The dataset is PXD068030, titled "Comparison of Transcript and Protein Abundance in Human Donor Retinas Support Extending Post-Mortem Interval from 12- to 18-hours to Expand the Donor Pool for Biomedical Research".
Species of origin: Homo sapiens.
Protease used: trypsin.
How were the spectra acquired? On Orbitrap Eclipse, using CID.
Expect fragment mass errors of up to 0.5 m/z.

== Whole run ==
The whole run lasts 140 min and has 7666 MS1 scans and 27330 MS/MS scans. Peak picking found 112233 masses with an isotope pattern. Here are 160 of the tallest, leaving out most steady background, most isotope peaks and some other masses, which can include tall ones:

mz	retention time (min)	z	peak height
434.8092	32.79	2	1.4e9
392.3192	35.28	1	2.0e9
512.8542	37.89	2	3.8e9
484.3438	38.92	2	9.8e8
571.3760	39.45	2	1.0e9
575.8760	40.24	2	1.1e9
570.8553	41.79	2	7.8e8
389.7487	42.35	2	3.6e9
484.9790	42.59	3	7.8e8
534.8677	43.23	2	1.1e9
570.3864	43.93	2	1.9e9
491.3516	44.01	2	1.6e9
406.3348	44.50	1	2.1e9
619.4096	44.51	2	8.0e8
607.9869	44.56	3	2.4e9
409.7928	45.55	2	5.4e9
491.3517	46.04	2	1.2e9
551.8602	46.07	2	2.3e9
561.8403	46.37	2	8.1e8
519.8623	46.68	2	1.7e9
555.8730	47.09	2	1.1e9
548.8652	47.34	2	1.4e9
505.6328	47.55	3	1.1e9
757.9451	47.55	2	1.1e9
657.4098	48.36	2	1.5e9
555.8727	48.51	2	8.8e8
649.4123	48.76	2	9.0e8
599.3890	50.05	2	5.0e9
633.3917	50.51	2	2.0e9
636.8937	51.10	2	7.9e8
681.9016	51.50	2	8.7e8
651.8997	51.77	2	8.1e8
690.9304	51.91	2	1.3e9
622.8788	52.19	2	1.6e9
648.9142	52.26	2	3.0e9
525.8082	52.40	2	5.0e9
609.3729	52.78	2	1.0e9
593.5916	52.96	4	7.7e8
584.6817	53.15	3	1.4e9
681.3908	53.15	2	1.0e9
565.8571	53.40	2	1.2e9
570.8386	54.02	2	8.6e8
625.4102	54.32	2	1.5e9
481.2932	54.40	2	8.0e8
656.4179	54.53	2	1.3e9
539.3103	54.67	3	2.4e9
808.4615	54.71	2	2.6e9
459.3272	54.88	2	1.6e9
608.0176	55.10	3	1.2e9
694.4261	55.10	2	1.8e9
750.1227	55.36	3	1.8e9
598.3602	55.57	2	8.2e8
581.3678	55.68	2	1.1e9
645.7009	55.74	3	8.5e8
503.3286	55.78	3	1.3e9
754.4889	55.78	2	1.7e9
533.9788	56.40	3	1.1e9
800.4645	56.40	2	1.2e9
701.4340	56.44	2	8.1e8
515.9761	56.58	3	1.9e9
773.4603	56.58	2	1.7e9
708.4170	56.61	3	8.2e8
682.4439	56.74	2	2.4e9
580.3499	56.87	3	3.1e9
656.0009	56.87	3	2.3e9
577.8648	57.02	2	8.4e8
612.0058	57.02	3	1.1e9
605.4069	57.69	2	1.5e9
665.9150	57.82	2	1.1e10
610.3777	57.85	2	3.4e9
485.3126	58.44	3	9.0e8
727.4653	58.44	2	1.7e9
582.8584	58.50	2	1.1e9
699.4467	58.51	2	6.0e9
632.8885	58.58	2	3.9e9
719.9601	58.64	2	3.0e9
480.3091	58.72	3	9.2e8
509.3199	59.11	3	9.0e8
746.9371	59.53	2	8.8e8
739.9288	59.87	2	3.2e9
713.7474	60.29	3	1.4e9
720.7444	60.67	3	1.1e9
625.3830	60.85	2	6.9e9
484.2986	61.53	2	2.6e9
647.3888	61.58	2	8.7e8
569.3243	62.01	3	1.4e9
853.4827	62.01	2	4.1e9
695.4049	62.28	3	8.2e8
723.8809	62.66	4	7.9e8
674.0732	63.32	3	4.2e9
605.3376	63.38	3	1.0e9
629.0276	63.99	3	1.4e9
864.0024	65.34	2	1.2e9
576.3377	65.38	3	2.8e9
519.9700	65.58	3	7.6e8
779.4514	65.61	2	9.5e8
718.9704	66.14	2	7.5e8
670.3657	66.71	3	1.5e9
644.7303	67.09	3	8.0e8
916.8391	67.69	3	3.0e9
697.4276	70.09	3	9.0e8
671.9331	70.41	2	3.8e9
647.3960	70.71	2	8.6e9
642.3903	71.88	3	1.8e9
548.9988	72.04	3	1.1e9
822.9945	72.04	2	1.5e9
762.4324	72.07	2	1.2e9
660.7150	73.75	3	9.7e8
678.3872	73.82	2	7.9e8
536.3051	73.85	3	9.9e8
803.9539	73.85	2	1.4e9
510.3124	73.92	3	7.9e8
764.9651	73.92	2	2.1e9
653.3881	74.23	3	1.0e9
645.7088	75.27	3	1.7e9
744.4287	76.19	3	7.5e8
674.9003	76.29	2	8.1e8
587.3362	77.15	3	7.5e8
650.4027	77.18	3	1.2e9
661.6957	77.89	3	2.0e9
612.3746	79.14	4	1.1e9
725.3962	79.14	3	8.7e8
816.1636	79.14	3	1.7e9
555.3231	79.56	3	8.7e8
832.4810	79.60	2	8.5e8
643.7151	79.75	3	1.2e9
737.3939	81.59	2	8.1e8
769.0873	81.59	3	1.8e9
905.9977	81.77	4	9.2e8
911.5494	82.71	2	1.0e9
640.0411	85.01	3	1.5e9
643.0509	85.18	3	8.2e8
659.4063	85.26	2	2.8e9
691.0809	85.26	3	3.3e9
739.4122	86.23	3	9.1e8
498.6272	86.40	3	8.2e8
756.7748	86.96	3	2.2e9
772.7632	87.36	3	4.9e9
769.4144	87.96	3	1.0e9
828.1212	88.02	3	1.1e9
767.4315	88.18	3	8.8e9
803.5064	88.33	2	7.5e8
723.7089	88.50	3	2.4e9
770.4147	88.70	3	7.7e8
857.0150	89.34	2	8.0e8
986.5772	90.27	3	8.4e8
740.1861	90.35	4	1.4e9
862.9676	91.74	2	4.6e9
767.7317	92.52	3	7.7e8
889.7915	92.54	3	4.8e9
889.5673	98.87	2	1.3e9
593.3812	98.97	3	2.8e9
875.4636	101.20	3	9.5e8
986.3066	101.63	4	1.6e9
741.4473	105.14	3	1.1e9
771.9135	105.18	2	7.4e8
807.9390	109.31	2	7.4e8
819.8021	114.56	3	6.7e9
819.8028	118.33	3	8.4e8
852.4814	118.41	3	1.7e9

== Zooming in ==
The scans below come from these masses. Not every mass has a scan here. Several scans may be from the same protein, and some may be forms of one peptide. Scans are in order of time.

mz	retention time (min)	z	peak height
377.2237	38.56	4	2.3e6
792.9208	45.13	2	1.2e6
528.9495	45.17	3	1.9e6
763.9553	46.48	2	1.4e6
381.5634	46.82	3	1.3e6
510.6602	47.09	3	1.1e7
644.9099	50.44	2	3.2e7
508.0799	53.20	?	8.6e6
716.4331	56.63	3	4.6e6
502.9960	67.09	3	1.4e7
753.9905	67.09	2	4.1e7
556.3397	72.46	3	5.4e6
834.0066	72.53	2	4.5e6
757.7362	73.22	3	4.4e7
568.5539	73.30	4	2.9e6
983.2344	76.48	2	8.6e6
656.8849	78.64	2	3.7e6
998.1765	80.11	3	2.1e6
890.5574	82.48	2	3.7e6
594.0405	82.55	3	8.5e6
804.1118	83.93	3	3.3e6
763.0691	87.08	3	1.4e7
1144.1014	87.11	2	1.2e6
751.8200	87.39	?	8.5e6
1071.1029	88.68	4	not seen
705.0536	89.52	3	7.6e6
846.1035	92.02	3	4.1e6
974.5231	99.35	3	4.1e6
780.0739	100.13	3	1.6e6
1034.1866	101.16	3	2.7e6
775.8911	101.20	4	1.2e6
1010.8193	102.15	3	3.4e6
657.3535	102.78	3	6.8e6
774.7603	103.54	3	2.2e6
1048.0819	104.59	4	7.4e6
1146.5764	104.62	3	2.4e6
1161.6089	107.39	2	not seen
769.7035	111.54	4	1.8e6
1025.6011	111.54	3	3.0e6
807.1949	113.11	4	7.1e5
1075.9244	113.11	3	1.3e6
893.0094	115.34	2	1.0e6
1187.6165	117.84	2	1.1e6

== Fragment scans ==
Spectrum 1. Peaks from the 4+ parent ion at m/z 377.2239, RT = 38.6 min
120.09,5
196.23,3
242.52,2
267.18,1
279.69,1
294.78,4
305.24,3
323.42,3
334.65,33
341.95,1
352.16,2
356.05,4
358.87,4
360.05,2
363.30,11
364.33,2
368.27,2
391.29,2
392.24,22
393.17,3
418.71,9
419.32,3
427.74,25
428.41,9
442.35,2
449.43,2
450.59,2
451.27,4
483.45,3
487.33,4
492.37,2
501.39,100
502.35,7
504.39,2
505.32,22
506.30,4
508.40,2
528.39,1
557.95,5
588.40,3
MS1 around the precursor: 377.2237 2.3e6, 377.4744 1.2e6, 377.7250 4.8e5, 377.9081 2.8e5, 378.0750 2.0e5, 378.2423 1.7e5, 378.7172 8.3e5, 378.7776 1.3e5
Matched peaks: y1 +K(tmtpro) (451.27), y2 +H (588.40), y2(2+) (294.78), y3(2+) +H (363.30), y4(2+) +E (427.74), y5(2+) +F (501.39), y5(3+) (334.65), y6(2+) +L (557.95), b1 +(tmtpro)-S (392.24), b2 +L (505.32), b4(2+) +FE (391.29), y4-18(2+) (418.71), b2-18 (487.33), immonium F (120.09), b1 M+1 (393.17), b2 M+1 (506.30)
Proposed peptide: (tmtpro)-SLFEHHK(tmtpro) (very strong, 99%)
From: Liprin-alpha-1 (PPFIA1, Q13136) (or a close relative)

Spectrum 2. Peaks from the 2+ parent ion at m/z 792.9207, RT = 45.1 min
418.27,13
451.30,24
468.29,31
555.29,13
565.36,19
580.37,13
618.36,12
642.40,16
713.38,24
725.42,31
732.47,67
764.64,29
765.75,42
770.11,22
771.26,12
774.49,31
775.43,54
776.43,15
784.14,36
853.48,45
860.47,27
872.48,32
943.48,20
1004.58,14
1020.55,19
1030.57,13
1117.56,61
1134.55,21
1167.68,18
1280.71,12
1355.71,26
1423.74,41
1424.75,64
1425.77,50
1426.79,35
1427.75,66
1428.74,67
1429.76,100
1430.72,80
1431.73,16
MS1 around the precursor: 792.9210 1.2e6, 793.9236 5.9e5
Matched peaks: y1 +K(tmtpro) (451.30), y2 +N (565.36), y3 +C(cam) (725.42), y4 +F (872.48), y5 +A (943.48), y6 +S (1030.57), y7 +S (1117.56), b1 +(tmtpro)-Y (468.29), b2 +S (555.29), b3 +S (642.40), b4 +A (713.38), b5 +F (860.47), b6 +C(cam) (1020.55), b7 +N (1134.55), precursor-18(2+) (784.14)
Proposed peptide: (tmtpro)-YSSAFC(cam)NK(tmtpro) (very strong, 99%)
From: Dolichyl-diphosphooligosaccharide--protein glycosyltransferase subunit TUSC3 (TUSC3, Q13454)

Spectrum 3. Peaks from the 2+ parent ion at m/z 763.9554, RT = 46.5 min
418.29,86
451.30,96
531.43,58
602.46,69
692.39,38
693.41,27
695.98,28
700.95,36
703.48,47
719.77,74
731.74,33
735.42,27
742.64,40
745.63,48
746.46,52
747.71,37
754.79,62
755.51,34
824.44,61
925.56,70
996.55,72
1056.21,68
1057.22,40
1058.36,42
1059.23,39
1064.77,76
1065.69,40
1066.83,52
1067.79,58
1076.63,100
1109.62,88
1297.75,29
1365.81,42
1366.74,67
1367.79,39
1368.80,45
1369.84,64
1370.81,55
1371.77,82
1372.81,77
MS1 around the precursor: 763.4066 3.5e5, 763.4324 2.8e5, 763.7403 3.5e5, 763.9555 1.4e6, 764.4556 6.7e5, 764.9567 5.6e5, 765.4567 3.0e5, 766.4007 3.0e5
Matched peaks: y1 +K(tmtpro) (451.30), y5 (824.44), y6 +T (925.56), y7 +A (996.55), y8 +L (1109.62), b1 +(tmtpro)-L (418.29), b2 +L (531.43), b3 +A (602.46), b4 +T (703.48), b8 (1076.63), precursor-18(2+) (754.79)
Proposed peptide: (tmtpro)-LLATGSNDK(tmtpro) (very strong, 99%)
From: WD repeat-containing protein 47 (WDR47, O94967)

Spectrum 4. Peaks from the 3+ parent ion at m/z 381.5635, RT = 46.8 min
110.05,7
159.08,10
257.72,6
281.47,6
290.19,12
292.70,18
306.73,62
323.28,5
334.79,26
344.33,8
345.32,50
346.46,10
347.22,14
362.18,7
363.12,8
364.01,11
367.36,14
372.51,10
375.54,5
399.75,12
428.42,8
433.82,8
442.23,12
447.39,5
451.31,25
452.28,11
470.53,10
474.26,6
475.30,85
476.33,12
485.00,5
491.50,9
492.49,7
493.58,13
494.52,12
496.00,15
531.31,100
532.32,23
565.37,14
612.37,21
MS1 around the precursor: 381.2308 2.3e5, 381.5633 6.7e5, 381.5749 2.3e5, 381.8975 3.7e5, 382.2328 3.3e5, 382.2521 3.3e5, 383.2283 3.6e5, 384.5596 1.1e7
Matched peaks: y3 +GLR (345.32), y4 +W (531.31), y5(2+) +H (334.79), b1 +(tmtpro)-G (362.18), b2 +L (475.30), b3 +H (612.37), b3(2+) (306.73), b4(2+) +W (399.75), b5(2+) +G (428.42), b6(2+) +L (485.00), a2 (447.39), immonium H (110.05), immonium W (159.08), b2 M+1 (476.33), y4 M+1 (532.32)
Proposed peptide: (tmtpro)-GLHWGLR (very strong, 99%)
From: TLC domain-containing protein 2 (TLCD2, A6NGC4)

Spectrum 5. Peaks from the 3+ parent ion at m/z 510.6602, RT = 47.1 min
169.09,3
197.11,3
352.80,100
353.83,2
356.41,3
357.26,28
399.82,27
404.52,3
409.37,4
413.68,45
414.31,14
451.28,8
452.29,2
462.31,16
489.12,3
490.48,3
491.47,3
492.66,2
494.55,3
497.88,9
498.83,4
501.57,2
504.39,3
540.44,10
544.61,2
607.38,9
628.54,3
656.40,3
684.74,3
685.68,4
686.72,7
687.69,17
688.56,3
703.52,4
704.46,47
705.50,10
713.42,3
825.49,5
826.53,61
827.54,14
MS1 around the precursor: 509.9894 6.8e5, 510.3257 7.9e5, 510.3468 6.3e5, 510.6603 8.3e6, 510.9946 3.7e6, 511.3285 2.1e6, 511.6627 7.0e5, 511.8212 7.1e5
Matched peaks: y1 +K(tmtpro) (451.28), y3 +VG (607.38), y4 +P (704.46), y4(2+) (352.80), y5(2+) +L (409.37), y7(2+) +LG (494.55), b3 +(tmtpro)-HTL (656.40), b4 +G (713.42), b4(2+) (357.26), b5 +L (826.53), b5(2+) (413.68), b6(2+) +P (462.31), b8(2+) +VG (540.44), a3 (628.54), y1 M+1 (452.29), y4 M+1 (705.50), b5 M+1 (827.54)
Proposed peptide: (tmtpro)-HTLGLPVGK(tmtpro) (very strong, 99%)
From: NADH-cytochrome b5 reductase 1 (CYB5R1, Q9UHQ9)

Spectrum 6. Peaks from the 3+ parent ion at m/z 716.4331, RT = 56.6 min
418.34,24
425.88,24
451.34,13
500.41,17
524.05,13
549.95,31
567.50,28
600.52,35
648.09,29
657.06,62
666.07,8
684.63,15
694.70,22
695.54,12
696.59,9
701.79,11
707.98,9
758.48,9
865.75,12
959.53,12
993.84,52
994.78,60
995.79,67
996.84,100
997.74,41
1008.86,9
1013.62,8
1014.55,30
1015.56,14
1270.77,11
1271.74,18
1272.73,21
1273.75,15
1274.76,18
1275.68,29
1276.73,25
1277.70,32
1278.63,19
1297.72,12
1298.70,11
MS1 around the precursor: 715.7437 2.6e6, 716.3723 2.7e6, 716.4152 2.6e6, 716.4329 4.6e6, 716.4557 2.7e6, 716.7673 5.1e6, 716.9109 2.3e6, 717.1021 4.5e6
Matched peaks: y9 (1014.55), y11(2+) +VS (600.52), y12 +P (1297.72), y13(2+) +K(tmtpro) (865.75), b1 +(tmtpro)-L (418.34), b2(2+) +K(tmtpro) (425.88), b4(2+) +PV (524.05), b5(2+) +S (567.50), y9 M+1 (1015.56), y12 M+1 (1298.70)
Proposed peptide: (tmtpro)-LK(tmtpro)PVSPGTITC(cam)PLR (weak, 45%) / something unlisted (weak, 55%)
From: APC membrane recruitment protein 2 (AMER2, Q8N7J2), if the peptide is right

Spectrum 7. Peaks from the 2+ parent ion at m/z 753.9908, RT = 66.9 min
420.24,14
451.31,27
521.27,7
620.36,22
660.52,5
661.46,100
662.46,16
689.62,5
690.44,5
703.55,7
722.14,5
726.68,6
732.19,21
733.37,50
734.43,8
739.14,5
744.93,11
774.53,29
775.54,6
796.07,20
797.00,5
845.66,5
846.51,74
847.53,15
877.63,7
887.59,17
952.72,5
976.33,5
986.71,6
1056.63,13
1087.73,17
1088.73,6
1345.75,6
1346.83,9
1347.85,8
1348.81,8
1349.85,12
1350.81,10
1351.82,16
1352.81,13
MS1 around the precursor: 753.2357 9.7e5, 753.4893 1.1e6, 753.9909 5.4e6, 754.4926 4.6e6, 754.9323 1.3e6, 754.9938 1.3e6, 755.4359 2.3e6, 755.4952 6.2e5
Matched peaks: y1 +K(tmtpro) (451.31), y3 +PI (661.46), y4 +L (774.53), y5 +I (887.59), y6 +V (986.71), y7 +T (1087.73), b1 +(tmtpro)-D (420.24), b2 +T (521.27), b3 +V (620.36), b4 +I (733.37), b5 +L (846.51), b7 +PI (1056.63), precursor-18(2+) (744.93), y3 M+1 (662.46), b4 M+1 (734.43), y4 M+1 (775.54), b5 M+1 (847.53), y7 M+1 (1088.73)
Proposed peptide: (tmtpro)-DTVILPIK(tmtpro) (very strong, 99%)
From: Outer mitochondrial transmembrane helix translocase (ATAD1, Q8NBU5)

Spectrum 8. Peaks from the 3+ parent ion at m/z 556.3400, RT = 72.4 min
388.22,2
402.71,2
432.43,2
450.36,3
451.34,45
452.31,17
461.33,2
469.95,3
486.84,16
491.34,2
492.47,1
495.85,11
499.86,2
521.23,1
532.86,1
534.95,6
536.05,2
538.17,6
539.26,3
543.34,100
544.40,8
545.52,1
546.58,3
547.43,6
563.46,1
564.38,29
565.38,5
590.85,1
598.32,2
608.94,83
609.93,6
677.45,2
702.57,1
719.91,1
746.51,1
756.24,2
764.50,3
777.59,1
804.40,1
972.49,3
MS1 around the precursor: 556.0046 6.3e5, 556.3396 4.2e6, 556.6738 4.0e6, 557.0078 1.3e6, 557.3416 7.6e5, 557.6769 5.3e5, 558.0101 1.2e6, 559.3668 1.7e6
Matched peaks: y1 +K(tmtpro) (451.34), y2 +L (564.38), y4 +SL (764.50), b5 (804.40), b7(2+) +VS (495.85), b9(2+) +LL (608.94), y2-17 (547.43), b7-18 (972.49), b7-18(2+) (486.84), b8-18(2+) (543.34), y2 M+1 (565.38)
Proposed peptide: (tmtpro)-AAPEMVSLLK(tmtpro) (strong, 90%) / (tmtpro)-GNDGRVSLIK(tmtpro) (very weak, 5%)
More than one sequence is compatible with the scan.
From: Glutaryl-CoA dehydrogenase, mitochondrial (GCDH, Q92947)

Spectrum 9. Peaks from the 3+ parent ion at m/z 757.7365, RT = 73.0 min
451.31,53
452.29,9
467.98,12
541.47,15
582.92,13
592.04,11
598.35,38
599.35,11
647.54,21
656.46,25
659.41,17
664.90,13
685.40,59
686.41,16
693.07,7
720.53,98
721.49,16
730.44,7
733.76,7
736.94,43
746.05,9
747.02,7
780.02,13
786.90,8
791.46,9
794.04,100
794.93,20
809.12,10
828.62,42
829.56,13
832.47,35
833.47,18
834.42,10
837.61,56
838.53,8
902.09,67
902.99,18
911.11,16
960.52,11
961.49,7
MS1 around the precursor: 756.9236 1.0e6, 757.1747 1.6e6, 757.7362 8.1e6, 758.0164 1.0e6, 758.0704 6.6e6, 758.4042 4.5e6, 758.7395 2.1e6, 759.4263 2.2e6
Matched peaks: y1 +K(tmtpro) (451.31), y2 +F (598.35), y3 +S (685.40), y4 +F (832.47), y5 +Q (960.52), b5(2+) (467.98), b6(2+) +F (541.47), b7(2+) +T (592.04), b8(2+) +E (656.46), b9(2+) +Q (720.53), b10(2+) +F (794.04), b11(2+) +S (837.61), b12(2+) +F (911.11), b7-18(2+) (582.92), b8-18(2+) (647.54), b11-18(2+) (828.62), b12-18(2+) (902.09), y1 M+1 (452.29), y2 M+1 (599.35), y3 M+1 (686.41), y4 M+1 (833.47), y5 M+1 (961.49)
Proposed peptide: (tmtpro)-SHYEIFTEQFSFK(tmtpro) (very strong, 99%)
From: Ketimine reductase mu-crystallin (CRYM, Q14894)

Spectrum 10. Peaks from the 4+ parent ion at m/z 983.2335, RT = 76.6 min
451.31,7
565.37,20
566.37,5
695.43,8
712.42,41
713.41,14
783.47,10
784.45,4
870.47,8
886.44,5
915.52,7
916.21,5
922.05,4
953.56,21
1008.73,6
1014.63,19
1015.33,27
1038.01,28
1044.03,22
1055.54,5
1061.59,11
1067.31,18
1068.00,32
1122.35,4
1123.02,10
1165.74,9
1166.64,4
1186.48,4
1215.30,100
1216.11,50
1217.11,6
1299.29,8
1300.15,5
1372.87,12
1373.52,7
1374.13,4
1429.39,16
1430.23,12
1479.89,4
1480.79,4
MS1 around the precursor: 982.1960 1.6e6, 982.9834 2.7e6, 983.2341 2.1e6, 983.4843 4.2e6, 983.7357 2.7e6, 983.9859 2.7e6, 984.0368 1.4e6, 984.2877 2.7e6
Matched peaks: y1 +K(tmtpro) (451.31), y2 +N (565.37), y3 +F (712.42), y4 +A (783.47), y5 +S (870.47), b8 (1186.48), b18(2+) (1165.74), b19(2+) +V (1215.30), b21(2+) +PA (1299.29), b22(2+) +F (1372.87), b23(2+) +I (1429.39), b24(2+) +T (1479.89), y3-17 (695.43), y6-18 (953.56), y7-17 (1055.54), y2 M+1 (566.37), y3 M+1 (713.41), y4 M+1 (784.45)
Proposed peptide: (tmtpro)-AGC(cam)LEYSTPQGQDC(cam)GHTYVPAFITTSAFNK(tmtpro) isolated at M+1 (strong, 90%)
From: Somatomedin-B and thrombospondin type-1 domain-containing protein (SBSPON, Q8IVN8)

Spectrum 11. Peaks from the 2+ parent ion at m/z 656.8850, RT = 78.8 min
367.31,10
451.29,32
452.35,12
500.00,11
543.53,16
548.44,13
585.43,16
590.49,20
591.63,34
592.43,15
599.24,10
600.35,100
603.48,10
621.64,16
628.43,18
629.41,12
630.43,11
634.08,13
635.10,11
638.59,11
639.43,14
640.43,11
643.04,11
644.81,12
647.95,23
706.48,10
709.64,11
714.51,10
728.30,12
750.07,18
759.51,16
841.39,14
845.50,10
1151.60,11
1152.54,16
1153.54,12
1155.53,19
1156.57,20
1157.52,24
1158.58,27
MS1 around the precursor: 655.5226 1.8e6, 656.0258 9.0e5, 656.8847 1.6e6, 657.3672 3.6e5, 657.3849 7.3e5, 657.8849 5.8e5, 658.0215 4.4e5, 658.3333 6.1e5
Matched peaks: y5 (585.43), y6 +E (714.51), y7 +M (845.50), b2 +(tmtpro)-YM (599.24), b3 +E (728.30), b4 +L (841.39), precursor-18(2+) (647.95)
Proposed peptide: (tmtpro)-YMELLALR (strong, 90%)
From: Myotubularin (MTM1, Q13496)

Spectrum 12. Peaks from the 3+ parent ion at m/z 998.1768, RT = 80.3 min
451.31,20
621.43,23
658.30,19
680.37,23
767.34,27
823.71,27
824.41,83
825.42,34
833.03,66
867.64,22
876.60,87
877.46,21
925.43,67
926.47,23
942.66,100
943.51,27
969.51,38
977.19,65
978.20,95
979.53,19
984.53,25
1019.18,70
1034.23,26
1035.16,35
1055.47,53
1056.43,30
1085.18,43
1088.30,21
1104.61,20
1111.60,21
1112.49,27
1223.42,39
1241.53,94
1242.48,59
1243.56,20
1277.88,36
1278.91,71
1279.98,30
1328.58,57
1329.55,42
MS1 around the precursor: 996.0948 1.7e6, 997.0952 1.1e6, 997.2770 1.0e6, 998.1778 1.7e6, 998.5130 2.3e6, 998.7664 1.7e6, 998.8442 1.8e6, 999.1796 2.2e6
Against scan 3, the neutral mass is about 1465.61 Da heavier. Shared peaks include that scan's y1, y5 and y6.
Matched peaks: y1 +K(tmtpro) (451.31), y3 +ND (680.37), y4 +S (767.34), y5 +G (824.41), y6 +T (925.43), y13(2+) (833.03), y14(2+) +S (876.60), y15(2+) +W (969.51), b6 (984.53), b7 +A (1055.47), b8 +W (1241.53), b8(2+) (621.43), b9 +S (1328.58), b14(2+) (942.66), b17(2+) +LAT (1085.18), b18-18(2+) (1104.61), y5 M+1 (825.42), y6 M+1 (926.47), b7 M+1 (1056.43), b8 M+1 (1242.48), b9 M+1 (1329.55)
Proposed peptide: (tmtpro)-GSIYC(cam)VAWSPC(cam)GQLLATGSNDK(tmtpro) (strong, 90%)
From: WD repeat-containing protein 47 (WDR47, O94967)

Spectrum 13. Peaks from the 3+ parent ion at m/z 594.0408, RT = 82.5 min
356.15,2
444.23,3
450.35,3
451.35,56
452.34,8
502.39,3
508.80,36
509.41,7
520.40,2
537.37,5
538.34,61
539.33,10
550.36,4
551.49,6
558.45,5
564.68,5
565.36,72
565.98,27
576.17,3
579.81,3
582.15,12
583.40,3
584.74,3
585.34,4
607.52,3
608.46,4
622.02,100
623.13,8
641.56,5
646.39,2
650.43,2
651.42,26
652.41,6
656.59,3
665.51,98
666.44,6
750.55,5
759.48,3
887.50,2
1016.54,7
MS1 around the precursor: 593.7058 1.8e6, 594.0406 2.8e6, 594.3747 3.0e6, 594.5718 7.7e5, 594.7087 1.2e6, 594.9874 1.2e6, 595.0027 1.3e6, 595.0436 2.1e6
Matched peaks: y1 +K(tmtpro) (451.35), y2 +S (538.34), y3 +I (651.42), b3 +(tmtpro)-VIE (646.39), b4 +L (759.48), b5 +Q (887.50), b5(2+) (444.23), b6 +E (1016.54), b6(2+) (508.80), b7(2+) +I (565.36), b8(2+) +I (622.02), b9(2+) +S (665.51), y2-18 (520.40), y1 M+1 (452.34), y2 M+1 (539.33), y3 M+1 (652.41)
Proposed peptide: (tmtpro)-VIELQEIISK(tmtpro) (very strong, 99%)
From: Liprin-alpha-1 (PPFIA1, Q13136)

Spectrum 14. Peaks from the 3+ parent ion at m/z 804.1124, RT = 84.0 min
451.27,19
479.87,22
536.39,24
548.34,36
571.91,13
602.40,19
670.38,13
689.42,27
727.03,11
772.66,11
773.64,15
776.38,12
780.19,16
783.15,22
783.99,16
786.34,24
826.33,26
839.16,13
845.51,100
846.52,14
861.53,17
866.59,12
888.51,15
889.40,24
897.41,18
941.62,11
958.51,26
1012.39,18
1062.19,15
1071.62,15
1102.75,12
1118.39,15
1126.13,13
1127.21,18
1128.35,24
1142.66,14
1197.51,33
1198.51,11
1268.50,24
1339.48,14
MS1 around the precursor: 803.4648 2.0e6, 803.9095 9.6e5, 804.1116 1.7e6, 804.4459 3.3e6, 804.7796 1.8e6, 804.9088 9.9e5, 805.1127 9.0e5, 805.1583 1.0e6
Matched peaks: y5 (689.42), y6 +H (826.33), y7 +A (897.41), y8 +D (1012.39), y10 +GQ (1197.51), y11 +A (1268.50), y12 +A (1339.48), y12(2+) (670.38), y13(2+) +L (727.03), b3 +(tmtpro)-LAL (602.40), b6 +AGD (845.51), b7 +I (958.51), b8 +L (1071.62), b9 +A (1142.66), b15(2+) (861.53), b16(2+) +C(cam) (941.62), b18(2+) +QL (1062.19), b6 M+1 (846.52), y10 M+1 (1198.51)
Proposed peptide: (tmtpro)-LALAGDILAAGQDAHC(cam)QLLR (very strong, 99%)
From: Guanine nucleotide-exchange factor SEC12 (PREB, Q9HCU5)

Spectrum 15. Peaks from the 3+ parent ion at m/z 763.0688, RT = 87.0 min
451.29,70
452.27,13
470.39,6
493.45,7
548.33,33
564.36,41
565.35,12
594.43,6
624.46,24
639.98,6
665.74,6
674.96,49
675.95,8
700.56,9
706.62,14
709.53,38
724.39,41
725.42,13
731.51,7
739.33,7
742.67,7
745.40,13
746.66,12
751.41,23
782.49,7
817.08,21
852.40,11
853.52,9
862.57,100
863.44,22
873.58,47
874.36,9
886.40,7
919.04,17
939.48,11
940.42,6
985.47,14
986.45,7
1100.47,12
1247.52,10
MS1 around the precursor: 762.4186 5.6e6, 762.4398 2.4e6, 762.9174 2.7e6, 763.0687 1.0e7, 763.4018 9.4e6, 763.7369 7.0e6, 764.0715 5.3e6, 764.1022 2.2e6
Matched peaks: y1 +K(tmtpro) (451.29), y2 +L (564.36), y3 +C(cam) (724.39), y4 +Q (852.40), y5 +S (939.48), y5(2+) (470.39), y7(2+) +FT (594.43), b4 (739.33), b5 +F (886.40), b6 +V (985.47), b7 +D (1100.47), b8 +F (1247.52), b8(2+) (624.46), b9(2+) +T (674.96), b11(2+) +SQ (782.49), b12(2+) +C(cam) (862.57), b13(2+) +L (919.04), b9-18(2+) (665.74), b10-18(2+) (709.53), y2 M+1 (565.35), y3 M+1 (725.42), y5 M+1 (940.42), b6 M+1 (986.45)
Proposed peptide: (tmtpro)-FSAEFVDFTSQC(cam)LK(tmtpro) (very strong, 99%)
From: Dual specificity mitogen-activated protein kinase kinase 6 (MAP2K6, P52564)

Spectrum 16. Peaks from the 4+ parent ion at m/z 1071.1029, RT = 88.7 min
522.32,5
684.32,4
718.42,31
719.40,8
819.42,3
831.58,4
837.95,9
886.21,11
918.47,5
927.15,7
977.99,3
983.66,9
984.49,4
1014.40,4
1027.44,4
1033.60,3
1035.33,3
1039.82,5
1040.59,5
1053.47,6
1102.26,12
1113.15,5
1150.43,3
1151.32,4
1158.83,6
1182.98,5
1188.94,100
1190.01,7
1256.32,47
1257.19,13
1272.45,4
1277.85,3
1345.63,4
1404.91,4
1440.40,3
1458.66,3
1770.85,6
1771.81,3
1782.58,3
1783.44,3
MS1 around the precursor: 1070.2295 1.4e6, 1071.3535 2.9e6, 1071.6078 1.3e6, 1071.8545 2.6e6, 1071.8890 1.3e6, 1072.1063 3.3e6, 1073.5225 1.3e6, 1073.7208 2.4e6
Matched peaks: y2 +AK(tmtpro) (522.32), y4 +PV (718.42), y5 +L (831.58), y13(2+) (837.95), y14 +P (1770.85), y15(2+) +K(tmtpro) (1102.26), y16(2+) +L (1158.83), y19(2+) +GGL (1272.45), b5 (819.42), b6 +V (918.47), b7 +D (1033.60), b16(2+) (927.15), b17(2+) +L (983.66), b19(2+) +LK(tmtpro) (1256.32), b22(2+) +PTV (1404.91), b23(2+) +A (1440.40), b29(2+) (1782.58), y14(2+) or y20(3+) (886.21), y4 M+1 (719.40), y14 M+1 (1771.81)
Proposed peptide: (tmtpro)-STNVIVDSGGFDELGGLLK(tmtpro)PTVASQNQNLPVAK(tmtpro) (strong, 90%)
From: Phosphatidylinositol-binding clathrin assembly protein (PICALM, Q13492)

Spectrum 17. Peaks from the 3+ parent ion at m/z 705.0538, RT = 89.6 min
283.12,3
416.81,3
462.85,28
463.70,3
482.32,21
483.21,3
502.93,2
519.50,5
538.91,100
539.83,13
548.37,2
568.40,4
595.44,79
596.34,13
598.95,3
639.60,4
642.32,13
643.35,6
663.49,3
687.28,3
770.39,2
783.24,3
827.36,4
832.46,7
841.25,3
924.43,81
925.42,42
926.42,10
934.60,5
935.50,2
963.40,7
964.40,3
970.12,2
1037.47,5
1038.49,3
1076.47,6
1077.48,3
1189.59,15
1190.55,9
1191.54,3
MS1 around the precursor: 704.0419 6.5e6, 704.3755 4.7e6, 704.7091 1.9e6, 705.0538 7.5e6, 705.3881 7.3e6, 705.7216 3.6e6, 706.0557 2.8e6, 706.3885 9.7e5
Matched peaks: y6 (642.32), y7 +Q (770.39), y8 +G (827.36), y9 +P (924.43), y9(2+) (462.85), y10 +L (1037.47), y10(2+) (519.50), b5 (832.46), b6 +M (963.40), b6(2+) (482.32), b7 +L (1076.47), b7(2+) (538.91), b8 +L (1189.59), b8(2+) (595.44), b15(2+) (934.60), b16(2+) +A (970.12), b10-18(2+) (663.49), y6 M+1 (643.35), y9 M+1 (925.42), b6 M+1 (964.40), y10 M+1 (1038.49), b7 M+1 (1077.48), b8 M+1 (1190.55)
Proposed peptide: (tmtpro)-PGMLEMLLPGQPEAVAR (strong, 90%)
From: Glutathione synthetase (GSS, P48637)

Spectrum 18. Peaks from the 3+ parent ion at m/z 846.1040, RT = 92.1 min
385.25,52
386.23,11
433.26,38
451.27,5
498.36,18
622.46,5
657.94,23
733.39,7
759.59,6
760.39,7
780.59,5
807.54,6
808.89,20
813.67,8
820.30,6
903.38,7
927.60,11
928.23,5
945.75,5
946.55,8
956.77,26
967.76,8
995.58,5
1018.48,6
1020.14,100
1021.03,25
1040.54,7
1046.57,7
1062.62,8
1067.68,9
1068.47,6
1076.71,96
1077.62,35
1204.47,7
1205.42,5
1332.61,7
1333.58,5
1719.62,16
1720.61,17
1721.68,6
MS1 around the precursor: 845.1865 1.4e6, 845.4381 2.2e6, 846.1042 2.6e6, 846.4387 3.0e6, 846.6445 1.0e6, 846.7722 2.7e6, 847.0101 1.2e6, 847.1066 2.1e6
Matched peaks: y3 +PLR (385.25), y4 +L (498.36), y8 (903.38), y9 +D (1018.48), y10 +W (1204.47), b1 +(tmtpro)-Q (433.26), b9 (1332.61), b15(2+) (1020.14), b16(2+) +L (1076.71), b9-18(2+) (657.94), b16-18(2+) (1067.68), b11-18(2+) or b11-17(2+) (808.89), b14(2+) or y16-18(2+) (946.55), y3 M+1 (386.23), y10 M+1 (1205.42), b9 M+1 (1333.58)
Proposed peptide: (tmtpro)-QPPPC(cam)YLTAWDGSNFLPLR (strong, 90%)
From: Guanine nucleotide-exchange factor SEC12 (PREB, Q9HCU5)

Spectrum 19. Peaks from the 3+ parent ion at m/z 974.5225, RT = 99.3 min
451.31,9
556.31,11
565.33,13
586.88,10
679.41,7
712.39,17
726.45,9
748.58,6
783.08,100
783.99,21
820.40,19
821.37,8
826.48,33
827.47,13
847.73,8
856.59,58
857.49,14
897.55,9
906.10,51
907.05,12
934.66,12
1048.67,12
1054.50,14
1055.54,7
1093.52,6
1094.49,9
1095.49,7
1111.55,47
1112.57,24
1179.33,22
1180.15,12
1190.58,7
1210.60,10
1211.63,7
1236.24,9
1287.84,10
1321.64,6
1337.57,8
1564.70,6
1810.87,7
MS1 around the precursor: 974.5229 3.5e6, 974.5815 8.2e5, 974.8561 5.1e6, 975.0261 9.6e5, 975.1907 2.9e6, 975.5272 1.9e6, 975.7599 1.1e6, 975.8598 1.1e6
Matched peaks: y1 +K(tmtpro) (451.31), y2 +N (565.33), y3 +F (712.39), y4 +N (826.48), y6 +N(deam)L (1054.50), y7 +G (1111.55), y7(2+) (556.31), y8 +V (1210.60), y9(2+) +F (679.41), b5 (820.40), b9 (1190.58), b10 +F (1337.57), b11(2+) +N (726.45), b12 +L (1564.70), b12(2+) (783.08), b13(2+) +F (856.59), b14 +V (1810.87), b14(2+) (906.10), b15(2+) +G (934.66), b17(2+) +N(deam)L (1048.67), b19(2+) +NF (1179.33), b20(2+) +N (1236.24), y7-18 (1093.52), y7-17 (1094.49), b5 M+1 (821.37), y4 M+1 (827.47), y6 M+1 (1055.54), y7-17 M+1 (1095.49), y7 M+1 (1112.57), y8 M+1 (1211.63)
Proposed peptide: (tmtpro)-VEGTEPTTAFNLFVGN(deam)LNFNK(tmtpro) (moderate, 70%) / (tmtpro)-VEGTEPTTAFNLFVGNLN(deam)FNK(tmtpro) (very weak, 25%)
The doubt is over which residue is modified.
From: Nucleolin (NCL, P19338)

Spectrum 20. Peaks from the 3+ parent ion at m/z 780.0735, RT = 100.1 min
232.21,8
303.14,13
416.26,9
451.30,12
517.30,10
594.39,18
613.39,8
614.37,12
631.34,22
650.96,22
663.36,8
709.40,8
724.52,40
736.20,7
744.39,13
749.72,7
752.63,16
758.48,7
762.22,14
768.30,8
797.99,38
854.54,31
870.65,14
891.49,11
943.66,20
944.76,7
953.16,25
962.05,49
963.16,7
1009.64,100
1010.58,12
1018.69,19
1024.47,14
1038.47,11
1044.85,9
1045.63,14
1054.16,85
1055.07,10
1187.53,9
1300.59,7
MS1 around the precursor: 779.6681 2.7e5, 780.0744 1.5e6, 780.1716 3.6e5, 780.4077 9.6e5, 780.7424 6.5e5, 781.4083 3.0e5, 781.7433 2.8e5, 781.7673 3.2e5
Matched peaks: y2 +GR (232.21), y3 +A (303.14), y4 +I (416.26), y5 +T (517.30), y6 +N (631.34), y7 +L (744.39), y8 +F (891.49), y9 +M(ox) (1038.47), b6 (1024.47), b7 +Y (1187.53), b7(2+) (594.39), b8 +L (1300.59), b8(2+) (650.96), b9(2+) +M(ox) (724.52), b10(2+) +F (797.99), b11(2+) +L (854.54), b13(2+) +NT (962.05), b14(2+) +I (1018.69), b15(2+) +A (1054.16), y6-18 (613.39), y6-17 (614.37), b14-18(2+) (1009.64), y16(2+) or b13-18(2+) (953.16)
Proposed peptide: (tmtpro)-EISNFEYLM(ox)FLNTIAGR (very strong, 99%)
From: Neurobeachin (NBEA, Q8NFP9) (or a close relative)

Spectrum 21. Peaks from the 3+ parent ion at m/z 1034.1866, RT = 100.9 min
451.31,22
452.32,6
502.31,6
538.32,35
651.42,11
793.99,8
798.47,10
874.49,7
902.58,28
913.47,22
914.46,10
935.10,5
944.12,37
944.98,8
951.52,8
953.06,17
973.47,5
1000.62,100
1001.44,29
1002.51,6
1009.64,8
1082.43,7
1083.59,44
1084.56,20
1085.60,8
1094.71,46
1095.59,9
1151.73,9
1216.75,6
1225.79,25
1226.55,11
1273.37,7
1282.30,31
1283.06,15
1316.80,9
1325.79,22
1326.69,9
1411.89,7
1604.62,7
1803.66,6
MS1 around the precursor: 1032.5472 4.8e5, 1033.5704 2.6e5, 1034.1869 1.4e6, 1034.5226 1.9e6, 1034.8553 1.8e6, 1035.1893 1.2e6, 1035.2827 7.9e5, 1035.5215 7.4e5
Matched peaks: y1 +K(tmtpro) (451.31), y2 +S (538.32), y3 +L (651.42), y4 +F (798.47), y5 +D (913.47), y7 +GI (1083.59), b10 (1604.62), b12 +QA (1803.66), b12(2+) (902.58), b13(2+) +T (953.06), b16(2+) +IGI (1094.71), b18(2+) +DF (1225.79), b19(2+) +L (1282.30), b20(2+) +S (1325.79), b10-18(2+) (793.99), b13-18(2+) (944.12), b14-18(2+) (1000.62), b18-18(2+) (1216.75), b14(2+) or y6-17 (1009.64), b20-18(2+) or y20-17(2+) (1316.80), y5 M+1 (914.46), y7 M+1 (1084.56)
Proposed peptide: (tmtpro)-FM(ox)YDSFDNTYQATIGIDFLSK(tmtpro) (very strong, 99%)
From: Ras-related protein Rab-6B (RAB6B, Q9NRW1) (or a close relative)

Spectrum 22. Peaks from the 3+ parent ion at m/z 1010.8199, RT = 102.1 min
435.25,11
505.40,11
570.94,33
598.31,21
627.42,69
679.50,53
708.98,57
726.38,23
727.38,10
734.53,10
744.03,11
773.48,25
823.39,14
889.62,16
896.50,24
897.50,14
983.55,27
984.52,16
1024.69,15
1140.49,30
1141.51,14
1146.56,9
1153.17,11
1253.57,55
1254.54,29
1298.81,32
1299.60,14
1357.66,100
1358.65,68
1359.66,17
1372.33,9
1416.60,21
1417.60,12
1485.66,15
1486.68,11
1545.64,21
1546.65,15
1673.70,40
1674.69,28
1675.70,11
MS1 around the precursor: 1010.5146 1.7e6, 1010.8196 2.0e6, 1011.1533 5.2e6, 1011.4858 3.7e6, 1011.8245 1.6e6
Matched peaks: y3 +FLR (435.25), y4 +Y (598.31), y5 +Q (726.38), y7 +GL (896.50), y8 +S (983.55), y9 +Y (1146.56), y11 +PN (1357.66), y11(2+) (679.50), y12 +Q (1485.66), y14(2+) +YE (889.62), b5 (823.39), b6(2+) +W (505.40), b7 +M (1140.49), b7(2+) (570.94), b8 +L (1253.57), b8(2+) (627.42), b9 +Y (1416.60), b9(2+) (708.98), b10 +E (1545.64), b10(2+) (773.48), b11 +Q (1673.70), b14(2+) +PNY (1024.69), b17(2+) +SGL (1153.17), b19(2+) +QY (1298.81), b20(2+) +F (1372.33), y12-18(2+) (734.53), y5 M+1 (727.38), y7 M+1 (897.50), y8 M+1 (984.52), b7 M+1 (1141.51), b8 M+1 (1254.54), y11 M+1 (1358.65), b9 M+1 (1417.60), y12 M+1 (1486.68), b10 M+1 (1546.65), b11 M+1 (1674.69)
Proposed peptide: (tmtpro)-VDSGC(cam)WMLYEQPNYSGLQYFLR (very strong, 99%)
From: Gamma-crystallin D (CRYGD, P07320)

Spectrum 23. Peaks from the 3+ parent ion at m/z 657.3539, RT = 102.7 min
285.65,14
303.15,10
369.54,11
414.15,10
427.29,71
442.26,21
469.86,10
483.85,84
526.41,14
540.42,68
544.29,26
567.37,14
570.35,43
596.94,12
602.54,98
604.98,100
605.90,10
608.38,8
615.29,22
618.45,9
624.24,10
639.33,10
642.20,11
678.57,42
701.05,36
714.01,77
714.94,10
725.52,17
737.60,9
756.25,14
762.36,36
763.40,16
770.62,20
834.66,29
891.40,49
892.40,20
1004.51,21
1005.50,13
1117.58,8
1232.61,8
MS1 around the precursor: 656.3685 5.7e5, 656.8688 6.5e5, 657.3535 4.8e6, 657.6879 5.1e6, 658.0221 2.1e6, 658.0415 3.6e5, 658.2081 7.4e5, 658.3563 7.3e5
Matched peaks: y2 +HF (303.15), y4 +LQ (544.29), y5 +A (615.29), y6 +F (762.36), y7 +E (891.40), y8 +L (1004.51), y9 +L (1117.58), y10 +D (1232.61), y12(2+) +PA (701.05), b1 +(tmtpro)-H (442.26), b2 +Q (570.35), b2(2+) (285.65), b5(2+) +PAD (427.29), b6(2+) +L (483.85), b7(2+) +L (540.42), b8(2+) +E (604.98), b9(2+) +F (678.57), b10(2+) +A (714.01), b11(2+) +L (770.62), b12(2+) +Q (834.66), b13(3+) +H (602.54), y3-17 (414.15), a3 (639.33), y6 M+1 (763.40), y7 M+1 (892.40), y8 M+1 (1005.50)
Proposed peptide: (tmtpro)-HQPADLLEFALQHF (very strong, 99%)
From: cAMP-dependent protein kinase type II-beta regulatory subunit (PRKAR2B, P31323)

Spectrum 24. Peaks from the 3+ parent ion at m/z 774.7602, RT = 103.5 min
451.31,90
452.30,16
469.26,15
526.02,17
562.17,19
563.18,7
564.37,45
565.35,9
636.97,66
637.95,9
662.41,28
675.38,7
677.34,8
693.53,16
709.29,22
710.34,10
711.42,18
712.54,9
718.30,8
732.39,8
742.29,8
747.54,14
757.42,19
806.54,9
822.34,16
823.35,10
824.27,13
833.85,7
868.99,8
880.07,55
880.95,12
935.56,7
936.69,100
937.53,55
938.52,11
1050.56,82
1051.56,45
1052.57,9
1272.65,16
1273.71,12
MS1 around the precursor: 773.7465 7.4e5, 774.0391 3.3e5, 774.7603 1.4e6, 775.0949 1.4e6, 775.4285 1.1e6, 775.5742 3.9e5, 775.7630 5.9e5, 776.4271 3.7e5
Matched peaks: y1 +K(tmtpro) (451.31), y2 +I (564.37), y3 +F (711.42), y8 (1272.65), y8(2+) (636.97), y9(2+) +L (693.53), b3 +(tmtpro)-GWE (677.34), b4 +F (824.27), b5(2+) +I (469.26), b6 +L (1050.56), b6(2+) (526.02), b10(2+) (742.29), b11(2+) +E (806.54), b12(2+) +F (880.07), b13(2+) +I (936.69), y1 M+1 (452.30), y2 M+1 (565.35), y3 M+1 (712.54), b6 M+1 (1051.56), y8 M+1 (1273.71)
Proposed peptide: (tmtpro)-GWEFILPYDGEFIK(tmtpro) (very strong, 99%)
From: DNA-directed RNA polymerase III subunit RPC5 (POLR3E, Q9NVU0)

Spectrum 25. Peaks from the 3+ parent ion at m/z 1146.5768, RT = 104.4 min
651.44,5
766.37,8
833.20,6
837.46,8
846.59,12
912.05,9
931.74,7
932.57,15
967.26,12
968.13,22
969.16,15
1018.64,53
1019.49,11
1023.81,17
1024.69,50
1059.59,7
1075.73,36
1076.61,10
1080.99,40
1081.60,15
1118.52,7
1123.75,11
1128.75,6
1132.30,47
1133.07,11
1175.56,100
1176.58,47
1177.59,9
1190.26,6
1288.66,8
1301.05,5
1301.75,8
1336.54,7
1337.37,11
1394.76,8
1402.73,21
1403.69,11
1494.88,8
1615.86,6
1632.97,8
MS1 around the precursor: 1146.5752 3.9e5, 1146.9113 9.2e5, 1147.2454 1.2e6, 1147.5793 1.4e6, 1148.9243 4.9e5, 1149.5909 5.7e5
Matched peaks: y5 (651.44), y6 +D (766.37), y7 +A (837.46), y10 +PQL (1175.56), y11 +I (1288.66), y12 +N (1402.73), y14 +NV (1615.86), y20(2+) (1190.26), b4 (833.20), b6 +LI (1059.59), b11(2+) (846.59), b12(2+) +M (912.05), b14(2+) +NV (1018.64), b15(2+) +N (1075.73), b16(2+) +I (1132.30), b19(2+) +PQL (1301.05), b20(2+) +A (1336.54), y8-18 (932.57), y10 M+1 (1176.58), y12 M+1 (1403.69)
Proposed peptide: (tmtpro)-HLDYLIQC(cam)TNEMNVNIPQLADSLFER (strong, 90%)
From: Phosphatidylinositol-binding clathrin assembly protein (PICALM, Q13492)

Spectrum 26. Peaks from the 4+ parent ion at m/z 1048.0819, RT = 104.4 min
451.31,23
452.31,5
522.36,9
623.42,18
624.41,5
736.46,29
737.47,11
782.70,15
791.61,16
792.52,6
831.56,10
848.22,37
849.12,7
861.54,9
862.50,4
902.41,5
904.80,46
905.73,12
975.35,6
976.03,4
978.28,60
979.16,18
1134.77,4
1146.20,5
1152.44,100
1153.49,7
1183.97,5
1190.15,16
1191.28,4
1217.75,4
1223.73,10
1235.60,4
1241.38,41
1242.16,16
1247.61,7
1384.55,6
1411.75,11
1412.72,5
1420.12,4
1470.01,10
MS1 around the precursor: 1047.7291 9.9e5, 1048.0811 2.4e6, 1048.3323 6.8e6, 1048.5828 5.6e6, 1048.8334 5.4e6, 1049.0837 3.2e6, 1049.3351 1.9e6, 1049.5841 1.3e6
Matched peaks: y1 +K(tmtpro) (451.31), y2 +A (522.36), y3 +T (623.42), y4 +I (736.46), b6 (861.54), b13(2+) (791.61), b14(2+) +L (848.22), b15(2+) +L (904.80), b16(2+) +F (978.28), b19(2+) +EPS (1134.77), b24(2+) (1384.55), b25(2+) +A (1420.12), y9-17 (1235.60), y1 M+1 (452.31), y3 M+1 (624.41), y4 M+1 (737.47), b6 M+1 (862.50)
Proposed peptide: (tmtpro)-GITSVVPSHQATVLLFEPSN(deam)GTLLAVMDGNVITAK(tmtpro) (moderate, 80%) / something unlisted (very weak, 20%)
From: Ketimine reductase mu-crystallin (CRYM, Q14894), if the peptide is right

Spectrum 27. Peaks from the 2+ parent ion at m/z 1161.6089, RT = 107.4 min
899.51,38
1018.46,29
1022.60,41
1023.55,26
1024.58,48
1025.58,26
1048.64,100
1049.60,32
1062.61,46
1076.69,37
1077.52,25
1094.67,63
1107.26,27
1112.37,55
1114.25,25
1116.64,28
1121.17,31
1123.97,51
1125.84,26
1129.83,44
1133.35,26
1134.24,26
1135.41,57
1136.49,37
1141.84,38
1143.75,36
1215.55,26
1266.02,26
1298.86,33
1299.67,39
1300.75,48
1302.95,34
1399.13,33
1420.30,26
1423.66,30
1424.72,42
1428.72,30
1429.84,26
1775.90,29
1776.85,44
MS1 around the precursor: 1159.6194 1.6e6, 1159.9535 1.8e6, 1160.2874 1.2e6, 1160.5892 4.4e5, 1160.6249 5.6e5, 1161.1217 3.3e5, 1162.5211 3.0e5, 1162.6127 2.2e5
Relative to scan 20, this peptide measures about 16.00 Da lighter. Shared peaks include that scan's b6 and b8. Shifted by that mass: scan 20's y9 to 1022.60.
Matched peaks: y9 (1022.60), y11 +YL (1298.86), y15 (1775.90), b6 (1024.58), b8 +YL (1300.75), y9 M+1 (1023.55), b6 M+1 (1025.58)
Proposed peptide: (tmtpro)-EISNFEYLMFLNTIAGR (strong, 90%)
From: Neurobeachin (NBEA, Q8NFP9) (or a close relative)

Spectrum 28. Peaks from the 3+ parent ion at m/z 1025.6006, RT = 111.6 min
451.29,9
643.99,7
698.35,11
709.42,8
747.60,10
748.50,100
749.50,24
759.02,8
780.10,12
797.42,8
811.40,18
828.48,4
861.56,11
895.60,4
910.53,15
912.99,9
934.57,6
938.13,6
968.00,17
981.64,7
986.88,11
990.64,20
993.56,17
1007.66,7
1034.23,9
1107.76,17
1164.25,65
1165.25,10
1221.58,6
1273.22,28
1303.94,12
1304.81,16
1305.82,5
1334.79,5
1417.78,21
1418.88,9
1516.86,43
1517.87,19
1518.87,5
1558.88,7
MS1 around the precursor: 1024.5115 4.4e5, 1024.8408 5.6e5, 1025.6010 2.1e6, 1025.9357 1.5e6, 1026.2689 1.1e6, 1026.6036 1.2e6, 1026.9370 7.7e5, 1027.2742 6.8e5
Matched peaks: y1 +K(tmtpro) (451.29), y4 +PSI (748.50), y5 +I (861.56), y6 +E (990.64), y11 (1558.88), y11(2+) (780.10), b6 (993.56), b9 +PTI (1304.81), b10 +I (1417.78), b10(2+) (709.42), b11 +V (1516.86), b11(2+) (759.02), b15(2+) (986.88), b17(2+) +IE (1107.76), b18(2+) +I (1164.25), b16-18(2+) (1034.23), b21-18(2+) (1303.94), y4 M+1 (749.50), b9 M+1 (1305.82), b10 M+1 (1418.88), b11 M+1 (1517.87)
Proposed peptide: (tmtpro)-IADFELPTIIVPEQTIEIPSIK(tmtpro) (strong, 90%)
From: Apolipoprotein B-100 (APOB, P04114)

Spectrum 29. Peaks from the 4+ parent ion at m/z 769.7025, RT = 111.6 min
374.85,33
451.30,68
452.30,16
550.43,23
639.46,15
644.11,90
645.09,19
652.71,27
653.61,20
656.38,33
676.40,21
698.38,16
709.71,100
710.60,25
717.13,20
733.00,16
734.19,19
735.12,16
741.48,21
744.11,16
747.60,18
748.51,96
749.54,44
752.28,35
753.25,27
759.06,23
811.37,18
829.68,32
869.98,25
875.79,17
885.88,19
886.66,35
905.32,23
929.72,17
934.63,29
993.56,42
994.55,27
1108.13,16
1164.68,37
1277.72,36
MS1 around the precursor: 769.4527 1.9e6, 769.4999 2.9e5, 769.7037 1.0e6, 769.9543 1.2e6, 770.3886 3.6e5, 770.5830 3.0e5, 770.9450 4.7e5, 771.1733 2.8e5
Matched peaks: y1 +K(tmtpro) (451.30), y4 +PSI (748.51), y4(2+) (374.85), y12(2+) (829.68), y13(2+) +I (885.88), b6 (993.56), b11(2+) (759.06), y1 M+1 (452.30), y4 M+1 (749.54), b6 M+1 (994.55)
Proposed peptide: (tmtpro)-IADFELPTIIVPEQTIEIPSIK(tmtpro) isolated at M+1 (weak, 55%) / something unlisted (weak, 45%)
From: Apolipoprotein B-100 (APOB, P04114), if the peptide is right

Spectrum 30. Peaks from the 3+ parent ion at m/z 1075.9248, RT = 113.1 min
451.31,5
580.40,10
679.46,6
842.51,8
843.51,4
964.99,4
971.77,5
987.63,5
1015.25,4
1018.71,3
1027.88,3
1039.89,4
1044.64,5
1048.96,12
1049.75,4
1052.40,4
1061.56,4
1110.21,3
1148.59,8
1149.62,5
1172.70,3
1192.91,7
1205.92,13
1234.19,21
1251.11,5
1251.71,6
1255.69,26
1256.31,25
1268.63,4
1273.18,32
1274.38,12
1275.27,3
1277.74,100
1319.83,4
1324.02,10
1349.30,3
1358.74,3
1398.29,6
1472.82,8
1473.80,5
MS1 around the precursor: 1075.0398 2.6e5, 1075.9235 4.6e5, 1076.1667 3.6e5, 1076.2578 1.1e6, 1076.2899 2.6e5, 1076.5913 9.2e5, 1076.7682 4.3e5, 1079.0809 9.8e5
Matched peaks: y1 +K(tmtpro) (451.31), y2 +E (580.40), y3 +V (679.46), y4 +Y (842.51), y15(2+) (1039.89), b7 (1061.56), b8 +S (1148.59), b10 +PL (1358.74), b11 +N (1472.82), b15(2+) (971.77), b21(2+) (1324.02), b7-17 (1044.64), y4 M+1 (843.51), b8 M+1 (1149.62), b11 M+1 (1473.80)
Proposed peptide: (tmtpro)-EALSDLQSPLNPC(cam)VILSELYVEK(tmtpro) (strong, 90%)
From: Phosphatidylinositol 4,5-bisphosphate 3-kinase catalytic subunit beta isoform (PIK3CB, P42338)

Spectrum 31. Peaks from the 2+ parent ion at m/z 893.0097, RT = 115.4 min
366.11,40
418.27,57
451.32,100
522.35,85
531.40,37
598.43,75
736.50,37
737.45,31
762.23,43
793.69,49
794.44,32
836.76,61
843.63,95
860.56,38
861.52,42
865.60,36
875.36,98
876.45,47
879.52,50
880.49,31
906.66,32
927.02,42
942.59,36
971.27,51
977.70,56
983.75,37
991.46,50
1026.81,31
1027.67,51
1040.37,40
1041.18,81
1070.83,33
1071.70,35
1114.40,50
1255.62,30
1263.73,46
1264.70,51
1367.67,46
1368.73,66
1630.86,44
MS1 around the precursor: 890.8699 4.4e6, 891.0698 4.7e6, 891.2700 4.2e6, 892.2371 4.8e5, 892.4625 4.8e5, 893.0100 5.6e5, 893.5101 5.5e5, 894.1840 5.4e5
Matched peaks: y4 (522.35), y7 +EID (879.52), y11 (1367.67), b1 +(tmtpro)-I (418.27), b2 +I (531.40), b5 +FID (906.66), b8 +EID (1263.73), y7 M+1 (880.49)
Proposed peptide: (tmtpro)-IIFIDEIDSFLR (weak, 55%) / something unlisted (weak, 45%)
From: Outer mitochondrial transmembrane helix translocase (ATAD1, Q8NBU5), if the peptide is right

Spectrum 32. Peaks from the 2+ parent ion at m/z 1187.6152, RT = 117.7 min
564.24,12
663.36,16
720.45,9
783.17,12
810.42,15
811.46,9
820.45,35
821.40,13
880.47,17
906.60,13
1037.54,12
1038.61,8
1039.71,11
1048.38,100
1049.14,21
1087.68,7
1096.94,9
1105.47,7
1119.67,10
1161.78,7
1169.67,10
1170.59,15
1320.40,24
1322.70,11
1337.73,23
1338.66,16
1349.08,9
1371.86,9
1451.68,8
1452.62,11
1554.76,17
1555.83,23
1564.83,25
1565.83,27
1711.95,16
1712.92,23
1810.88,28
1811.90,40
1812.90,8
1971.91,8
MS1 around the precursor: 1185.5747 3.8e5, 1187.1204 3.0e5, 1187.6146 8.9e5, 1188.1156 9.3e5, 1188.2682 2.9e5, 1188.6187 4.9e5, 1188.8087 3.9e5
Matched peaks: y5 (564.24), y6 +V (663.36), y7 +F (810.42), y9 +NL (1037.54), y14 (1554.76), b5 (820.45), b8 +PTT (1119.67), b10 +AF (1337.73), b11 +N (1451.68), b12 +L (1564.83), b13 +F (1711.95), b14 +V (1810.88), y7 M+1 (811.46), b5 M+1 (821.40), y9 M+1 (1038.61), b12 M+1 (1565.83)
Proposed peptide: (tmtpro)-VEGTEPTTAFNLFVGNLNF (strong, 90%)
From: Nucleolin (NCL, P19338)

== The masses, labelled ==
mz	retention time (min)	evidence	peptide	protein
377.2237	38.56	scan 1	(tmtpro)-SLFEHHK(tmtpro)	PPFIA1 (or a close relative)
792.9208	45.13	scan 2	(tmtpro)-YSSAFC(cam)NK(tmtpro)	TUSC3
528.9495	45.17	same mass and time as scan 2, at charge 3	(tmtpro)-YSSAFC(cam)NK(tmtpro)	TUSC3
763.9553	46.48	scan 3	(tmtpro)-LLATGSNDK(tmtpro)	WDR47
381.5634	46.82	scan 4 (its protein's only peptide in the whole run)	(tmtpro)-GLHWGLR	TLCD2 (rests on one peptide)
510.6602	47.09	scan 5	(tmtpro)-HTLGLPVGK(tmtpro)	CYB5R1
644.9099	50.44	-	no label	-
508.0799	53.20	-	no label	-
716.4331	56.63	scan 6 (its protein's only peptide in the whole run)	(tmtpro)-LK(tmtpro)PVSPGTITC(cam)PLR (only a guess)	AMER2, if the peptide is right (rests on one peptide)
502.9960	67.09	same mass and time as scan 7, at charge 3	(tmtpro)-DTVILPIK(tmtpro)	ATAD1
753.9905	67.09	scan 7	(tmtpro)-DTVILPIK(tmtpro)	ATAD1
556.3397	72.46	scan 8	(tmtpro)-AAPEMVSLLK(tmtpro)	GCDH
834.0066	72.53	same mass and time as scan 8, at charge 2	(tmtpro)-AAPEMVSLLK(tmtpro)	GCDH
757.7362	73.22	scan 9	(tmtpro)-SHYEIFTEQFSFK(tmtpro)	CRYM
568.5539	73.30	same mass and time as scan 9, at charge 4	(tmtpro)-SHYEIFTEQFSFK(tmtpro)	CRYM
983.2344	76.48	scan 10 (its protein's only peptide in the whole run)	(tmtpro)-AGC(cam)LEYSTPQGQDC(cam)GHTYVPAFITTSAFNK(tmtpro) isolated at M+1	SBSPON (rests on one peptide)
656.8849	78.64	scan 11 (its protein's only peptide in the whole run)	(tmtpro)-YMELLALR	MTM1 (rests on one peptide)
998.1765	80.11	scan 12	(tmtpro)-GSIYC(cam)VAWSPC(cam)GQLLATGSNDK(tmtpro)	WDR47
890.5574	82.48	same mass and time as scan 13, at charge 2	(tmtpro)-VIELQEIISK(tmtpro)	PPFIA1
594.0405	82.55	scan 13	(tmtpro)-VIELQEIISK(tmtpro)	PPFIA1
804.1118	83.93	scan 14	(tmtpro)-LALAGDILAAGQDAHC(cam)QLLR	PREB
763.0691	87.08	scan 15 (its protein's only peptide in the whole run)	(tmtpro)-FSAEFVDFTSQC(cam)LK(tmtpro)	MAP2K6 (rests on one peptide)
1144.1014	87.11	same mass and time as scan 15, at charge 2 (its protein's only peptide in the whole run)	(tmtpro)-FSAEFVDFTSQC(cam)LK(tmtpro)	MAP2K6 (rests on one peptide)
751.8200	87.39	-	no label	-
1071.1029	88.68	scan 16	(tmtpro)-STNVIVDSGGFDELGGLLK(tmtpro)PTVASQNQNLPVAK(tmtpro)	PICALM
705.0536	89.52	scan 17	(tmtpro)-PGMLEMLLPGQPEAVAR	GSS
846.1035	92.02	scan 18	(tmtpro)-QPPPC(cam)YLTAWDGSNFLPLR	PREB
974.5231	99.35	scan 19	(tmtpro)-VEGTEPTTAFNLFVGN(deam)LNFNK(tmtpro) (site uncertain)	NCL
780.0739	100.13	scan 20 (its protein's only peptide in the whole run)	(tmtpro)-EISNFEYLM(ox)FLNTIAGR	NBEA (or a close relative) (rests on one peptide)
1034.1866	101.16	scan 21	(tmtpro)-FM(ox)YDSFDNTYQATIGIDFLSK(tmtpro)	RAB6B (or a close relative)
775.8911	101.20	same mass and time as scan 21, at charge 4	(tmtpro)-FM(ox)YDSFDNTYQATIGIDFLSK(tmtpro)	RAB6B (or a close relative)
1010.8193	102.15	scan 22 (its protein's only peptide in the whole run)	(tmtpro)-VDSGC(cam)WMLYEQPNYSGLQYFLR	CRYGD (rests on one peptide)
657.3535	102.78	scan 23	(tmtpro)-HQPADLLEFALQHF	PRKAR2B
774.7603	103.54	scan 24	(tmtpro)-GWEFILPYDGEFIK(tmtpro)	POLR3E
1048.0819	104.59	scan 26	(tmtpro)-GITSVVPSHQATVLLFEPSN(deam)GTLLAVMDGNVITAK(tmtpro) (uncertain)	CRYM, if the peptide is right
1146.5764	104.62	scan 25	(tmtpro)-HLDYLIQC(cam)TNEMNVNIPQLADSLFER	PICALM
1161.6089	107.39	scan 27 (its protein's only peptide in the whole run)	(tmtpro)-EISNFEYLMFLNTIAGR	NBEA (or a close relative) (rests on one peptide)
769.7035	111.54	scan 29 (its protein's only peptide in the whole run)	(tmtpro)-IADFELPTIIVPEQTIEIPSIK(tmtpro) isolated at M+1 (uncertain)	APOB, if the peptide is right (rests on one peptide)
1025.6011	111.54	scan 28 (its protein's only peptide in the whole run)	(tmtpro)-IADFELPTIIVPEQTIEIPSIK(tmtpro)	APOB (rests on one peptide)
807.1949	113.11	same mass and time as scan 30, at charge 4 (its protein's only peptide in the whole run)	(tmtpro)-EALSDLQSPLNPC(cam)VILSELYVEK(tmtpro)	PIK3CB (rests on one peptide)
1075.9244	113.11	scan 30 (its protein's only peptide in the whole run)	(tmtpro)-EALSDLQSPLNPC(cam)VILSELYVEK(tmtpro)	PIK3CB (rests on one peptide)
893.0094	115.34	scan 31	(tmtpro)-IIFIDEIDSFLR (uncertain)	ATAD1, if the peptide is right
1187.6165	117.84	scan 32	(tmtpro)-VEGTEPTTAFNLFVGNLNF	NCL

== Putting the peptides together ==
- Scans 1 and 13: 2 peptides of Liprin-alpha-1 (PPFIA1, Q13136). These scans cover residues 166-172 and 252-261 of its 1202 residues. 1 of the peptides could also come from a close relative.
- Scans 3 and 12: 2 peptides of WD repeat-containing protein 47 (WDR47, O94967). These scans cover residues 662-683 of its 919 residues.
- Scans 14 and 18: 2 peptides of Guanine nucleotide-exchange factor SEC12 (PREB, Q9HCU5). These scans cover residues 75-94 and 276-294 of its 417 residues.
- Scans 16 and 25: 2 peptides of Phosphatidylinositol-binding clathrin assembly protein (PICALM, Q13492). These scans cover residues 41-66 and 497-529 of its 652 residues.
- Scans 19 and 32: 2 peptides of Nucleolin (NCL, P19338). These scans cover residues 298-318 of its 710 residues.